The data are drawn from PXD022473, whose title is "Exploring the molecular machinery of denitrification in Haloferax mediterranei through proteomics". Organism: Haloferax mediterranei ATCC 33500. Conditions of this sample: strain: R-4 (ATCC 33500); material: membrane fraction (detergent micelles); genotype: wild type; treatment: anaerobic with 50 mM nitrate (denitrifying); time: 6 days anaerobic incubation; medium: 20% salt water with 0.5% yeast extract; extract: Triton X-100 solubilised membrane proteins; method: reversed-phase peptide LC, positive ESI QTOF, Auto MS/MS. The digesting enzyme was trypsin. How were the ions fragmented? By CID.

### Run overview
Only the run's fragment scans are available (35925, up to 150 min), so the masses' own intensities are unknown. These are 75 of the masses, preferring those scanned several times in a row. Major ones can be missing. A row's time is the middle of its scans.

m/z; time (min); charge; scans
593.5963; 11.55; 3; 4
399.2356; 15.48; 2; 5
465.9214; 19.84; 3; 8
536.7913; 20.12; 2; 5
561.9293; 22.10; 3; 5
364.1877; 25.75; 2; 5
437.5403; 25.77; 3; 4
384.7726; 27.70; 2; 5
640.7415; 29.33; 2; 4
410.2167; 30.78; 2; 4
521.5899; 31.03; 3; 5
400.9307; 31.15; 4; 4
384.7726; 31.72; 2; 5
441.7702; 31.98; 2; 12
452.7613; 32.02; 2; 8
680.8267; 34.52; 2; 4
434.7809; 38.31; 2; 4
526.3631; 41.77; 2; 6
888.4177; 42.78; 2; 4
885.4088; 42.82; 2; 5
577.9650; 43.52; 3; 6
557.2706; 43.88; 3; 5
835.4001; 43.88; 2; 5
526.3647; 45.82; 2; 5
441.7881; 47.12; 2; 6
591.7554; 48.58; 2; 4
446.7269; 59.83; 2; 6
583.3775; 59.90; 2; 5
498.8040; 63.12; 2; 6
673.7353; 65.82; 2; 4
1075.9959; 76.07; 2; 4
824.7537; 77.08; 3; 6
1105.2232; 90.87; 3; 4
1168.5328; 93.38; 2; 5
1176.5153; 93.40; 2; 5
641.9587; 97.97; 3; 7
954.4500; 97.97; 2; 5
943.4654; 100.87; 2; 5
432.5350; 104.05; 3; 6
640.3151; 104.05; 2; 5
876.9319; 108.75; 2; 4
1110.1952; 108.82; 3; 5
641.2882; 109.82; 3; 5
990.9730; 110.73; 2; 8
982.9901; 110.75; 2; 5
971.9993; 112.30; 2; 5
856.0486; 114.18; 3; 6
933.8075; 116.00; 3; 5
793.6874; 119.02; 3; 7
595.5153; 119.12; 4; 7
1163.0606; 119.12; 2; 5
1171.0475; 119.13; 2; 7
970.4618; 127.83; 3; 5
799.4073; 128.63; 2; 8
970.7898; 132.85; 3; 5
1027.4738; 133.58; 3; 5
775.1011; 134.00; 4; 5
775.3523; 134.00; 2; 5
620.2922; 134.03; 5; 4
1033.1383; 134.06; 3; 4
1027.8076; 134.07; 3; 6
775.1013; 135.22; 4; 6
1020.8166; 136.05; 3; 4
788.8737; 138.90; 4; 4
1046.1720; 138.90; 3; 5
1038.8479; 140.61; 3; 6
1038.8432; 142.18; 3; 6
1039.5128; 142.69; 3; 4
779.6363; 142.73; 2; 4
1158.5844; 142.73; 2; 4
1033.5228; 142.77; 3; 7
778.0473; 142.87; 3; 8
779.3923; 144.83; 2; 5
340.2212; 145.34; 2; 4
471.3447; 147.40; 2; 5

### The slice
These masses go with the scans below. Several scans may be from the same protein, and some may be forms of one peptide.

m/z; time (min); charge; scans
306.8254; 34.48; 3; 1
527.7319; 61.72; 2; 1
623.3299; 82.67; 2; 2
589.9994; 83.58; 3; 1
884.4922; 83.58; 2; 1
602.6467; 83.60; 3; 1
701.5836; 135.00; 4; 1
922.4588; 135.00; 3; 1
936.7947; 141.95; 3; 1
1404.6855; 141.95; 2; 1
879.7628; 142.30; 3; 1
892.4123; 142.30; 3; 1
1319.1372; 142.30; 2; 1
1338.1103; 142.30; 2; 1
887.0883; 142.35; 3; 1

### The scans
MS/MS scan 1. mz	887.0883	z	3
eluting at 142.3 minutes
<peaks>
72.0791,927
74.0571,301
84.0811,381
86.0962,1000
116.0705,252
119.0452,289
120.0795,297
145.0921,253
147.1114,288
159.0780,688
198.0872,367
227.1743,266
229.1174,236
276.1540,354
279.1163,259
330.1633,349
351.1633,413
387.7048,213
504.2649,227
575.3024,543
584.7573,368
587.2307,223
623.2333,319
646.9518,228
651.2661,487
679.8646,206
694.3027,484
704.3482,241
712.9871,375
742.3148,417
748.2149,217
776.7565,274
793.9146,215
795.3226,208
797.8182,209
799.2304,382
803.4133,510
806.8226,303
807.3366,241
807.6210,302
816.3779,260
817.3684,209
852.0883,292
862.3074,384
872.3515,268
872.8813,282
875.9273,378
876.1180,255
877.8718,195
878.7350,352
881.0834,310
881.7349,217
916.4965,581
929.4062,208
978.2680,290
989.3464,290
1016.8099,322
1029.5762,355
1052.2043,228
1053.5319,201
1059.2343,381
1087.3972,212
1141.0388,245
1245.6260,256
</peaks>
Candidates, best first:
#1 TGGYEDDLDVVDISELIVEALDEK with a sodium ion in place of a proton (+21.982 Da); the site is not settled, probability 90%
Ion assignments: [(86.0962, "imm L/I"), (72.0791, "imm V"), (159.0780, "b2"), (916.4965, "y8"), (575.3024, "y5"), (803.4133, "y7"), (84.0811, "imm K-NH3"), (198.0872, "b3-H2O"), (1029.5762, "y9"), (276.1540, "y2"), (330.1633, "internal ISE"), (623.2333, "b6"), (881.0834, "precursor-H2O³⁺"), (147.1114, "y1"), (1141.0388, "y20²⁺"), (704.3482, "y6"), (504.2649, "y4"), (679.8646, "y12²⁺")]

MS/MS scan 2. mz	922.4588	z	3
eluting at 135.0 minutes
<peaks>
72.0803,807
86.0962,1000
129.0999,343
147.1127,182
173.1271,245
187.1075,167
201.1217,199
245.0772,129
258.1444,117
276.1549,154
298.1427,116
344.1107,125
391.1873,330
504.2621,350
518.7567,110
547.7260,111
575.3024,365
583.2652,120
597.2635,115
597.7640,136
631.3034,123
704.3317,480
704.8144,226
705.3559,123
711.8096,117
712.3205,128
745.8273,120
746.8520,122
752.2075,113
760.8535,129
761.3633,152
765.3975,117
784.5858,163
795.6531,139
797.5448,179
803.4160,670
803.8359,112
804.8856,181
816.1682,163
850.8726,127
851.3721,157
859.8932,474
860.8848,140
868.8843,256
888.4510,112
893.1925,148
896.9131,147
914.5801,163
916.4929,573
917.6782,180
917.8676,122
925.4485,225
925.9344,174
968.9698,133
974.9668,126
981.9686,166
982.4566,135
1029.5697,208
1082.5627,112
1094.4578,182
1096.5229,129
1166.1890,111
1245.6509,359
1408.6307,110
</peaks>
Relative to scan 1, this peptide measures about 106.11 Da heavier. Recurring here: scan 1's y1, y2, y4, y5, y6, y7, y8 and y9.
Candidates, best first:
#1 KTGGYEDDLDVVDISELIVEALDEK, probability 90%
Ion assignments: [(86.0962, "imm L/I"), (72.0803, "imm V"), (803.4160, "y7"), (916.4929, "y8"), (704.3317, "y6"), (859.8932, "b16-H2O²⁺"), (575.3024, "y5"), (1245.6509, "y11"), (504.2621, "y4"), (129.0999, "y1-H2O"), (391.1873, "y3"), (868.8843, "b16²⁺"), (173.1271, "internal IS-CO"), (925.4485, "b17²⁺"), (1029.5697, "y9"), (201.1217, "internal IS"), (1094.4578, "b10"), (147.1127, "y1"), (981.9686, "b18²⁺"), (276.1549, "y2"), (597.7640, "b11²⁺ iso1"), (245.0772, "internal ED"), (760.8535, "b14²⁺"), (258.1444, "y2-H2O"), (597.2635, "b11²⁺"), (547.7260, "b10²⁺")]

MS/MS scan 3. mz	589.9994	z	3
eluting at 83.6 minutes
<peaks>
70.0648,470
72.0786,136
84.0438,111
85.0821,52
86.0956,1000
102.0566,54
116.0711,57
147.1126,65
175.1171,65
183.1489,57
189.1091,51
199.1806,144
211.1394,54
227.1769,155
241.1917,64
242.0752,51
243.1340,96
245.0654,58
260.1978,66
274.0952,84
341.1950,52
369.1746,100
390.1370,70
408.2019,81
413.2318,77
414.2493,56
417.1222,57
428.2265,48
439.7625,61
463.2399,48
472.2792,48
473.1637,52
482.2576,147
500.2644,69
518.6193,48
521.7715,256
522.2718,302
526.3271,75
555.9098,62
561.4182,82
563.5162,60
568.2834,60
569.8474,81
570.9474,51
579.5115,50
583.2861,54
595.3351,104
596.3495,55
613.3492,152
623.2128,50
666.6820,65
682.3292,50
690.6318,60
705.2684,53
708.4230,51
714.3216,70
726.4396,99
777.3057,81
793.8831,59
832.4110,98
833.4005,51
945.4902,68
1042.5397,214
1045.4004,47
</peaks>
Candidates, best first:
#1 LLIGESIPLDEEQALK, probability 99%
Ion assignments: [(86.0956, "imm L/I"), (70.0648, "imm P"), (522.2718, "y9²⁺ iso1"), (521.7715, "y9²⁺"), (1042.5397, "y9"), (227.1769, "b2"), (613.3492, "b6"), (199.1806, "a2"), (84.0438, "imm E-H2O"), (595.3351, "b6-H2O"), (726.4396, "b7"), (832.4110, "y7"), (526.3271, "b5"), (945.4902, "y8"), (260.1978, "y2"), (147.1126, "y1"), (102.0566, "imm E"), (708.4230, "b7-H2O")]

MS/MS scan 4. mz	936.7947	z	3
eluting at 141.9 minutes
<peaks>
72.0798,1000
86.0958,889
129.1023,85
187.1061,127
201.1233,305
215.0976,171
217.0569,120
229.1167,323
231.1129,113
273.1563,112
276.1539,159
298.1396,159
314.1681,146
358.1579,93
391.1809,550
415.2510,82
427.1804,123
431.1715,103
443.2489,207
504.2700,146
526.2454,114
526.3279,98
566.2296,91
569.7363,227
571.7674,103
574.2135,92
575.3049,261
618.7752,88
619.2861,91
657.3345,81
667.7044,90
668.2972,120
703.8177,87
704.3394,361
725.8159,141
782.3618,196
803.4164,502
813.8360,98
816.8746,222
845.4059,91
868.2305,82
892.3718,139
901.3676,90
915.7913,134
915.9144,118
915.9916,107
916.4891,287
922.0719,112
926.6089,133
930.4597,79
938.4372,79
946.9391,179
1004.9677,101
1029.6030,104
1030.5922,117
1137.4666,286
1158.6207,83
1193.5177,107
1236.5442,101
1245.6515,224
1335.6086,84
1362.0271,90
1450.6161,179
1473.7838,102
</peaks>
Against scan 2, this peptide measures about 43.01 Da heavier. Shared peaks include that scan's y2, y3, y4, y5, y6, y7, y8 and y11. Moved by the same mass, divided by the ion's charge: scan 2's b10 to 1137.4666, b11²⁺ to 618.7752, b14²⁺ to 782.3618, b17²⁺ to 946.9391.
Candidates, best first:
#1 K[Carbamyl]TGGYEDDLDVVDISELIVEALDEK, probability 55%
#2 [Carbamyl]-KTGGYEDDLDVVDISELIVEALDEK, probability 10%
The doubt is over which residue is modified.
Ion assignments (top candidate): [(72.0798, "imm V"), (86.0958, "imm L/I"), (391.1809, "y3"), (803.4164, "y7"), (704.3394, "y6"), (229.1167, "internal DL"), (201.1233, "internal IS"), (916.4891, "y8"), (1137.4666, "b10"), (575.3049, "y5"), (1245.6515, "y11"), (816.8746, "b15-H2O²⁺"), (443.2489, "internal ISEL"), (782.3618, "b14²⁺"), (1450.6161, "b13"), (946.9391, "b17²⁺"), (276.1539, "y2"), (504.2700, "y4"), (314.1681, "internal DVV"), (725.8159, "b13²⁺"), (668.2972, "b12²⁺"), (273.1563, "b2"), (1029.6030, "y9"), (1473.7838, "y13"), (1236.5442, "b11"), (358.1579, "internal LDE"), (618.7752, "b11²⁺"), (129.1023, "y1-H2O"), (1335.6086, "b12"), (1158.6207, "y10"), (938.4372, "b17-NH3²⁺")]

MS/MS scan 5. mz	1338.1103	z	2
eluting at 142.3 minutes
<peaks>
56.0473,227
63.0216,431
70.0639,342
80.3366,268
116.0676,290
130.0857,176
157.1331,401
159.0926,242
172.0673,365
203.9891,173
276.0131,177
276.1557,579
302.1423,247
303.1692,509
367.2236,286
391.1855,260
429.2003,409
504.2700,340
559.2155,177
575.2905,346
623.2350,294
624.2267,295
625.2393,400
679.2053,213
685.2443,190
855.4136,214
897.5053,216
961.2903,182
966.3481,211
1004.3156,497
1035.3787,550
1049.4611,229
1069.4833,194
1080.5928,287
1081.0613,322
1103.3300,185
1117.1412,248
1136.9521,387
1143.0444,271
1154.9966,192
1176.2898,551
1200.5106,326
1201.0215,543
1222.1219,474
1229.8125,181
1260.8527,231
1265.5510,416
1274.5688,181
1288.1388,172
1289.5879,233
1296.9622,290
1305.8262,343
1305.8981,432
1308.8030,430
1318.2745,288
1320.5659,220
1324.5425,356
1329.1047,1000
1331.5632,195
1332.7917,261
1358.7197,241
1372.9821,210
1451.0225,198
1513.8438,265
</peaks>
Candidates, best first:
#1 TGGYEDDLDVVDISELIVEALDEK + a calcium ion in place of two protons (+37.947 Da) (site open), probability 40%
Ion assignments: [(1329.1047, "precursor-H2O²⁺"), (276.1557, "y2"), (504.2700, "y4"), (623.2350, "b6"), (391.1855, "y3"), (1358.7197, "y12"), (855.4136, "y15²⁺"), (130.0857, "y1-NH3")]

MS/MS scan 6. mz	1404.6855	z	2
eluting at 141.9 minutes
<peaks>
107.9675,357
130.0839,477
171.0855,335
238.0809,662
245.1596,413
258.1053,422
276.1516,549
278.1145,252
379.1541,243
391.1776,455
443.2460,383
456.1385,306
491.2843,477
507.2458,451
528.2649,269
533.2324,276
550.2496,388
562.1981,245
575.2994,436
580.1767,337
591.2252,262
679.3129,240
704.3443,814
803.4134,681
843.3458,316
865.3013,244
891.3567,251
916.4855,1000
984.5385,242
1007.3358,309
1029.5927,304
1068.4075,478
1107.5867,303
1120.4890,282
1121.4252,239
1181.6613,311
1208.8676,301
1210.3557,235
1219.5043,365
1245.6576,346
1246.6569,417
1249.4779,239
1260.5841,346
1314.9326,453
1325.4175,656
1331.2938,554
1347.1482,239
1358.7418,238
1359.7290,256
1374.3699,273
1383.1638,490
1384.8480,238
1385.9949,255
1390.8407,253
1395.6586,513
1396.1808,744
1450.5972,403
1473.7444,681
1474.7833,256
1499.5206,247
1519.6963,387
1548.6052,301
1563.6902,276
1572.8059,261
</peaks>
Against scan 2, this peptide measures about 43.00 Da heavier. Recurring here: scan 2's y2, y3, y5, y6, y7, y8, y9 and y11.
Candidates, best first:
#1 K[Carbamyl]TGGYEDDLDVVDISELIVEALDEK, probability 90%
Ion assignments: [(916.4855, "y8"), (704.3443, "y6"), (1396.1808, "precursor-NH3²⁺"), (803.4134, "y7"), (1473.7444, "y13"), (276.1516, "y2"), (1395.6586, "precursor-H2O²⁺"), (130.0839, "y1-NH3"), (391.1776, "y3"), (575.2994, "y5"), (1246.6569, "y11 iso1"), (245.1596, "a2"), (1450.5972, "b13"), (550.2496, "b5"), (443.2460, "internal ISEL"), (1219.5043, "b11-NH3"), (1245.6576, "y11"), (1029.5927, "y9"), (1563.6902, "b14"), (533.2324, "b5-NH3"), (1572.8059, "y14"), (891.3567, "b8-H2O"), (679.3129, "b6"), (1358.7418, "y12")]

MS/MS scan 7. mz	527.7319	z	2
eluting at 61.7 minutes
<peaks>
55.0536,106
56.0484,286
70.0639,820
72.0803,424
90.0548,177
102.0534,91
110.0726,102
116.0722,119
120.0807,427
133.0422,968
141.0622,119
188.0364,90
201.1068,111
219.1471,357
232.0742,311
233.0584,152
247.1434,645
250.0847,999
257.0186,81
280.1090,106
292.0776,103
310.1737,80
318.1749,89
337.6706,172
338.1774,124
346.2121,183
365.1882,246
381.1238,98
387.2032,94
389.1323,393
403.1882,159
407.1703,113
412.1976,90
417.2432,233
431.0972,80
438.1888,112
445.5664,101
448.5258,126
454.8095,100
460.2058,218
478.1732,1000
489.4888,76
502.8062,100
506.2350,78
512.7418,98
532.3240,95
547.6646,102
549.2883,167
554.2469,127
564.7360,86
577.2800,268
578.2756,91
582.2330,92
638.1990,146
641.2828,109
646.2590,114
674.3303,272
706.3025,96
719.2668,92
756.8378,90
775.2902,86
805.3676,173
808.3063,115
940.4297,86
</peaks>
Candidates, best first:
#1 FVVAC[Carbamidomethyl]PMC[Carbamidomethyl]A, probability 99%
Ion assignments: [(478.1732, "y4"), (250.0847, "y2"), (133.0422, "imm C(cam)"), (70.0639, "imm P"), (247.1434, "b2"), (120.0807, "imm F"), (72.0803, "imm V"), (389.1323, "internal C[Carbamidomethyl]PM"), (219.1471, "a2"), (232.0742, "y2-H2O"), (674.3303, "b6"), (577.2800, "b5"), (417.2432, "b4"), (346.2121, "b3"), (90.0548, "y1"), (805.3676, "b7"), (638.1990, "y5"), (808.3063, "y7"), (292.0776, "internal MC[Carbamidomethyl]"), (381.1238, "y3")]

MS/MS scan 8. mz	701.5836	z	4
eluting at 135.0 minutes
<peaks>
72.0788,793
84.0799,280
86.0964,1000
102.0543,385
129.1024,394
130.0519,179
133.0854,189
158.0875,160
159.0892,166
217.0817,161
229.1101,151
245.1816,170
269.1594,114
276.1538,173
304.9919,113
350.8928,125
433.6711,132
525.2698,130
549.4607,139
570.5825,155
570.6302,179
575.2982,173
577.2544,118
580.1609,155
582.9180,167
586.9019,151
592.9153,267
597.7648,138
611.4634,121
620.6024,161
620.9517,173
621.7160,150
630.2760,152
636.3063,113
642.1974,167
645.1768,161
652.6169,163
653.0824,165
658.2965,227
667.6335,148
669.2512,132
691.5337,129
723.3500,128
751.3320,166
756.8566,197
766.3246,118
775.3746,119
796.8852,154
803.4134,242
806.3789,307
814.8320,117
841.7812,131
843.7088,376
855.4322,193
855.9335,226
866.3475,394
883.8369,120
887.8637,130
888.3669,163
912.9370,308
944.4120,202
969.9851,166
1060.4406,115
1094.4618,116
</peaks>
Candidates, best first:
#1 KTGGYEDDLDVVDISELIVEALDEK, carrying a calcium ion in place of two protons (+37.947 Da) at an undetermined site, probability 40%
Ion assignments: [(86.0964, "imm L/I"), (72.0788, "imm V"), (129.1024, "y1-H2O"), (866.3475, "b8"), (102.0543, "imm E"), (912.9370, "y16²⁺"), (84.0799, "imm K-NH3"), (803.4134, "y7"), (855.9335, "y15²⁺ iso1"), (944.4120, "b17²⁺"), (855.4322, "y15²⁺"), (276.1538, "y2"), (575.2982, "y5"), (751.3320, "b7"), (888.3669, "b16²⁺ iso1"), (796.8852, "y14-H2O²⁺"), (887.8637, "b16²⁺"), (1094.4618, "b10"), (269.1594, "b3-H2O"), (636.3063, "b6")]

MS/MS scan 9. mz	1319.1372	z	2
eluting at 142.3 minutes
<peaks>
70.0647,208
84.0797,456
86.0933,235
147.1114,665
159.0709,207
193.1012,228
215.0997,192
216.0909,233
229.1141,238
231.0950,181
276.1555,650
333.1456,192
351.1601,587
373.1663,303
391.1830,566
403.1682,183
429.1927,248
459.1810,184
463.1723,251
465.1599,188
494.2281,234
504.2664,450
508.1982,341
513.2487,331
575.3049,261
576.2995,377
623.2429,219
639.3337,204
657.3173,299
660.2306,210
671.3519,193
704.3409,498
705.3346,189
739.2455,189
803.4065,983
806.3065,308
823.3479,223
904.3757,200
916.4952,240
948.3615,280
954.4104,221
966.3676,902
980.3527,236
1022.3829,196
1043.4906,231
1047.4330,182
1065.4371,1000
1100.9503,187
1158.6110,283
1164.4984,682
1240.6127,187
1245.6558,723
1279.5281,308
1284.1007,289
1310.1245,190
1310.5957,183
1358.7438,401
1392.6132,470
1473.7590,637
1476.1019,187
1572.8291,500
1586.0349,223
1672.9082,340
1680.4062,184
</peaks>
Compared with scan 1, the neutral mass is about 21.98 Da lighter. The peaks in common include that scan's y1, y2, y4, y5, y6, y7 and y8.
Candidates, best first:
#1 TGGYEDDLDVVDISELIVEALDEK, probability 99%
Ion assignments: [(1065.4371, "b10"), (803.4065, "y7"), (966.3676, "b9"), (1245.6558, "y11"), (1164.4984, "b11"), (147.1114, "y1"), (276.1555, "y2"), (1473.7590, "y13"), (391.1830, "y3"), (1572.8291, "y14"), (704.3409, "y6"), (1392.6132, "b13"), (84.0797, "imm K-NH3"), (504.2664, "y4"), (1358.7438, "y12"), (508.1982, "b5"), (1279.5281, "b12"), (373.1663, "y3-H2O"), (1158.6110, "y10"), (948.3615, "b9-H2O"), (575.3049, "y5"), (916.4952, "y8"), (671.3519, "y12-NH3²⁺"), (215.0997, "internal DV"), (1310.1245, "precursor-H2O²⁺"), (465.1599, "internal GYED"), (1047.4330, "b10-H2O")]

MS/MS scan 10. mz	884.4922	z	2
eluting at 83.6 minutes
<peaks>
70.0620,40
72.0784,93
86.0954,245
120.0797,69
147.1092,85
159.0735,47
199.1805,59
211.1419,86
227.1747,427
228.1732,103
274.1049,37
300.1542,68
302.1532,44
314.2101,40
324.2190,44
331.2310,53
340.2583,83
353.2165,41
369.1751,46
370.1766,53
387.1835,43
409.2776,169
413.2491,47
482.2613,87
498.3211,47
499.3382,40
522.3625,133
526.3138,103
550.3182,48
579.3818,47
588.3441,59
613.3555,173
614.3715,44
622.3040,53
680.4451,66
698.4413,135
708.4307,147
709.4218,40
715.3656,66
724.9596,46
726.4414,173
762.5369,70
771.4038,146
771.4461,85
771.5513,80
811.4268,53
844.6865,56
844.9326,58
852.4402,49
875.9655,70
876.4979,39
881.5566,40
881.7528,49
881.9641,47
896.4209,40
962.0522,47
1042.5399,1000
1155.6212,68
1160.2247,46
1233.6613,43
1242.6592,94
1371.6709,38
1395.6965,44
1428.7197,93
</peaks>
The same neutral mass as scan 3, in a different charge state and at about the same time. Shared peaks include that scan's b2, b6, b7 and y9.
Candidates, best first:
#1 LLIGESIPLDEEQALK, probability 90%
Ion assignments: [(1042.5399, "y9"), (227.1747, "b2"), (86.0954, "imm L/I"), (613.3555, "b6"), (726.4414, "b7"), (708.4307, "b7-H2O"), (771.4038, "y14²⁺"), (698.4413, "a7"), (1242.6592, "y11"), (1428.7197, "y13"), (211.1419, "internal IP"), (340.2583, "b3"), (875.9655, "precursor-NH3²⁺"), (300.1542, "internal IGE"), (1155.6212, "y10"), (199.1805, "a2"), (331.2310, "y3"), (387.1835, "internal IGES"), (314.2101, "y3-NH3"), (274.1049, "internal GES")]

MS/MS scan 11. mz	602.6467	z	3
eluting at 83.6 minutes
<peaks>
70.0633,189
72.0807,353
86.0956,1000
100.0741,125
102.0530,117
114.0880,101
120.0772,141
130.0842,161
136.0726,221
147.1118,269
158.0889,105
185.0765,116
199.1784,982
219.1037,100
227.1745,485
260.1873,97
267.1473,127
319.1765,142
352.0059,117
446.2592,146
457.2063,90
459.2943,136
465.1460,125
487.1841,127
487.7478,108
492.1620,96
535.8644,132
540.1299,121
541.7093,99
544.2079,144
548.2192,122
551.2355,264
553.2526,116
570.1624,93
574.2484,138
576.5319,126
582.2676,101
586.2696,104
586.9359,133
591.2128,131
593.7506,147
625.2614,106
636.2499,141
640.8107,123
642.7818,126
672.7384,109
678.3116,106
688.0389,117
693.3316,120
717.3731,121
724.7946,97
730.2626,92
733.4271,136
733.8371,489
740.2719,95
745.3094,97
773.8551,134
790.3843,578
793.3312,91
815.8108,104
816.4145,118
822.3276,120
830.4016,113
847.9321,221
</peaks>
Candidates, best first:
#1 LLIGESIPLDEEQALK with a calcium ion in place of two protons (+37.947 Da); the site is not settled, probability 30%
Ion assignments: [(86.0956, "imm L/I"), (199.1784, "a2"), (790.3843, "y14²⁺"), (733.8371, "y13²⁺"), (227.1745, "b2"), (147.1118, "y1"), (70.0633, "imm P"), (130.0842, "y1-NH3"), (459.2943, "y4"), (640.8107, "y11²⁺"), (717.3731, "y6")]

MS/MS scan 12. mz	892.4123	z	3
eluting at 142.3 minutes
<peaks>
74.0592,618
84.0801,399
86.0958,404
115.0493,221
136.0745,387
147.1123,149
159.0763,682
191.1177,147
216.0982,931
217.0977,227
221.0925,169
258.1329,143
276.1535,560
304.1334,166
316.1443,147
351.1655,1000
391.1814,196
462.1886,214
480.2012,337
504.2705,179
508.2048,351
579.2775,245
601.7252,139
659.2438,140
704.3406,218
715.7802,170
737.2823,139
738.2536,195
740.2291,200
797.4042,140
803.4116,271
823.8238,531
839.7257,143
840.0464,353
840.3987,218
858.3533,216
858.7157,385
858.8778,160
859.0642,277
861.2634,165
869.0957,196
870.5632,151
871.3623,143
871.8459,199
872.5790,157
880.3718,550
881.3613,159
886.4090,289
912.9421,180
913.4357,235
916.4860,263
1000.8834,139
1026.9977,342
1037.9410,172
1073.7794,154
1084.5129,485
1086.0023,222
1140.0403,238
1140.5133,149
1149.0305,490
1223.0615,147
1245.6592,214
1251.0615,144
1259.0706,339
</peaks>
Relative to scan 9, the neutral mass is about 37.96 Da heavier. Recurring here: scan 9's y1, y2, y3, y4, y6, y7, y8 and y11.
Candidates, best first:
#1 TGGYEDDLDVVDISELIVEALDEK and a calcium ion in place of two protons (+37.947 Da), position not fixed by the fragments, probability 90%
Ion assignments: [(216.0982, "b3"), (159.0763, "b2"), (74.0592, "y1²⁺"), (276.1535, "y2"), (1149.0305, "y20²⁺"), (1084.5129, "y19²⁺"), (86.0958, "imm L/I"), (84.0801, "imm K-NH3"), (136.0745, "imm Y"), (508.2048, "b5"), (1026.9977, "y18²⁺"), (1259.0706, "y22²⁺"), (886.4090, "precursor-H2O³⁺"), (803.4116, "y7"), (916.4860, "y8"), (1140.0403, "y20-H2O²⁺"), (913.4357, "y16²⁺ iso1"), (115.0493, "internal GG"), (704.3406, "y6"), (1245.6592, "y11"), (391.1814, "y3"), (738.2536, "b7"), (912.9421, "y16²⁺"), (504.2705, "y4"), (221.0925, "internal GY"), (147.1123, "y1"), (1140.5133, "y20-NH3²⁺")]

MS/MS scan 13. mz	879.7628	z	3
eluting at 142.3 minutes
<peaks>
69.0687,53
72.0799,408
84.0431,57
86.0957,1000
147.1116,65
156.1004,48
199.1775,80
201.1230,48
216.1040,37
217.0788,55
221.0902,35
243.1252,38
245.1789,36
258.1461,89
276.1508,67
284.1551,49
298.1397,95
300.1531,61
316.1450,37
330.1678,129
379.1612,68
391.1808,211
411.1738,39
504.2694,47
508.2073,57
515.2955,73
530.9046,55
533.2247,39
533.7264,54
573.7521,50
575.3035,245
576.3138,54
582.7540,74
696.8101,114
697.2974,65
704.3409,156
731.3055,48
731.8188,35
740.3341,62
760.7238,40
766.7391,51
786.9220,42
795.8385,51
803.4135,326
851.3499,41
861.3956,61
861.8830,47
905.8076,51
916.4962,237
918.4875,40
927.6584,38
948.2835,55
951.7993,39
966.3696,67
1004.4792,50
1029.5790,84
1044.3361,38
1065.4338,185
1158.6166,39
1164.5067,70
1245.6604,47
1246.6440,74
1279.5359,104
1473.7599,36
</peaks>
Same neutral mass as scan 9, at another charge and at about the same time. Recurring here: scan 9's y4, y5, y6, y7, y8, y10, y11 and y13.
Candidates, best first:
#1 TGGYEDDLDVVDISELIVEALDEK, probability 99%
Ion assignments: [(86.0957, "imm L/I"), (72.0799, "imm V"), (803.4135, "y7"), (575.3035, "y5"), (916.4962, "y8"), (391.1808, "y3"), (1065.4338, "b10"), (704.3409, "y6"), (330.1678, "internal ISE"), (1279.5359, "b12"), (258.1461, "y2-H2O"), (1029.5790, "y9"), (515.2955, "y9²⁺"), (1164.5067, "b11"), (379.1612, "b4"), (276.1508, "y2"), (966.3696, "b9"), (147.1116, "y1"), (300.1531, "internal VEA"), (508.2073, "b5"), (84.0431, "imm E-H2O"), (201.1230, "internal IS"), (504.2694, "y4"), (1245.6604, "y11"), (786.9220, "y14²⁺"), (851.3499, "b8"), (1158.6166, "y10"), (1473.7599, "y13"), (221.0902, "internal GY")]

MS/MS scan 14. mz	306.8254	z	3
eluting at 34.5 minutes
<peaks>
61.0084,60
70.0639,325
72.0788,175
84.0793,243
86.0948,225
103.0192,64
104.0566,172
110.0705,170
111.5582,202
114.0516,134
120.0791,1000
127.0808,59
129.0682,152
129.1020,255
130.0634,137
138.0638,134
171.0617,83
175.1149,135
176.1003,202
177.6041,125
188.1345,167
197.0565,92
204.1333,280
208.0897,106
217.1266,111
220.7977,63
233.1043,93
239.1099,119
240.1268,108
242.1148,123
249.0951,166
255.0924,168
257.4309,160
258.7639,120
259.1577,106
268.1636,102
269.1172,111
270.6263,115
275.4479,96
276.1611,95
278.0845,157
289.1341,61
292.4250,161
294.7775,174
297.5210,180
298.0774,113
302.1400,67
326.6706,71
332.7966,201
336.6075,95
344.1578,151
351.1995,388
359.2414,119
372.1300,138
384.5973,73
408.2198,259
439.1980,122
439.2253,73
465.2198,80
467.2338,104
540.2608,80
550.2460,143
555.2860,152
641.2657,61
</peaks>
Candidates, best first:
#1 EHPFGFGK, probability 90%
Ion assignments: [(120.0791, "imm F"), (351.1995, "y3"), (70.0639, "imm P"), (204.1333, "y2"), (408.2198, "y4"), (129.1020, "y1-H2O"), (84.0793, "imm K-NH3"), (176.1003, "y3²⁺"), (110.0705, "imm H"), (249.0951, "b2-H2O"), (555.2860, "y5"), (239.1099, "a2"), (326.6706, "y6²⁺")]

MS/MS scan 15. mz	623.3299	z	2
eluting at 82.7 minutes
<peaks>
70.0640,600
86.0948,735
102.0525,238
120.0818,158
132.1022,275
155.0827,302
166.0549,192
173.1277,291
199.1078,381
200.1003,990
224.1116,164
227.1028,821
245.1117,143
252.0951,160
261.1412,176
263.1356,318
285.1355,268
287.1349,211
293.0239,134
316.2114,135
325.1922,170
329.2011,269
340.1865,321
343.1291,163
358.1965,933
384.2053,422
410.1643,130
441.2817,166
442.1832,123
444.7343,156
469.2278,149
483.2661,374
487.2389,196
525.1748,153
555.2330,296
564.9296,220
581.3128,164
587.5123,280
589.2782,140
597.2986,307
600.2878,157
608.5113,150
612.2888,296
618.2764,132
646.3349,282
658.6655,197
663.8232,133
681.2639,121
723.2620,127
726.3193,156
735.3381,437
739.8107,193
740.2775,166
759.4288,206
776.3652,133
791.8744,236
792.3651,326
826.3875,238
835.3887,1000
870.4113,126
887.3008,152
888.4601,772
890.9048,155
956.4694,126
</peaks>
Candidates, best first:
#1 VHFVYIEPEL, probability 99%
Ion assignments: [(358.1965, "y3"), (888.4601, "b7"), (86.0948, "imm L/I"), (70.0640, "imm P"), (384.2053, "b3"), (483.2661, "b4"), (340.1865, "y3-H2O"), (646.3349, "b5"), (132.1022, "y1"), (759.4288, "b6"), (487.2389, "y4"), (261.1412, "y2"), (120.0818, "imm F"), (444.7343, "b7²⁺"), (469.2278, "y4-H2O")]

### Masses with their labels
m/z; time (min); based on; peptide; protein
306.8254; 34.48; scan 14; EHPFGFGK; cat
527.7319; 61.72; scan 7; FVVAC[Carbamidomethyl]PMC[Carbamidomethyl]A; hdrD
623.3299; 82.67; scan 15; VHFVYIEPEL; cat
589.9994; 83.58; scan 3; LLIGESIPLDEEQALK; cat
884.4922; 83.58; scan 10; LLIGESIPLDEEQALK; cat
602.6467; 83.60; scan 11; LLIGESIPLDEEQALK + a calcium ion in place of two protons (+37.947 Da) (site open) (only a guess); cat, if the peptide is right
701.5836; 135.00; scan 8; KTGGYEDDLDVVDISELIVEALDEK plus a calcium ion in place of two protons (+37.947 Da), site not determined (only a guess); hdrD, if the peptide is right
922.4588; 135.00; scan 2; KTGGYEDDLDVVDISELIVEALDEK; hdrD
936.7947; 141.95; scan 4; K[Carbamyl]TGGYEDDLDVVDISELIVEALDEK (uncertain); hdrD, if the peptide is right
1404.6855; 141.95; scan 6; K[Carbamyl]TGGYEDDLDVVDISELIVEALDEK; hdrD
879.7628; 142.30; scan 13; TGGYEDDLDVVDISELIVEALDEK; hdrD
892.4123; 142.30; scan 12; TGGYEDDLDVVDISELIVEALDEK with a calcium ion in place of two protons (+37.947 Da) (unlocalised); hdrD
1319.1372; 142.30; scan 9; TGGYEDDLDVVDISELIVEALDEK; hdrD
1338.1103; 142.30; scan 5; TGGYEDDLDVVDISELIVEALDEK + a calcium ion in place of two protons (+37.947 Da) (site open) (only a guess); hdrD, if the peptide is right
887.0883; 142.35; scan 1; TGGYEDDLDVVDISELIVEALDEK plus a sodium ion in place of a proton (+21.982 Da), site not determined; hdrD

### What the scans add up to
- Scans 1, 2, 6, 7, 9, 12 and 13: 3 peptides of 4Fe-4S dicluster domain-containing protein (hdrD, I3R150). These scans cover residues 650-658 and 666-690 of its 704 residues. Scans 4, 5 and 8 may belong here too.
- Scans 3, 10, 14 and 15: 3 peptides of Cation efflux protein (cat, I3R180). These scans cover residues 65-72, 230-245 and 305-314 of its 314 residues. Scan 11 may belong here too.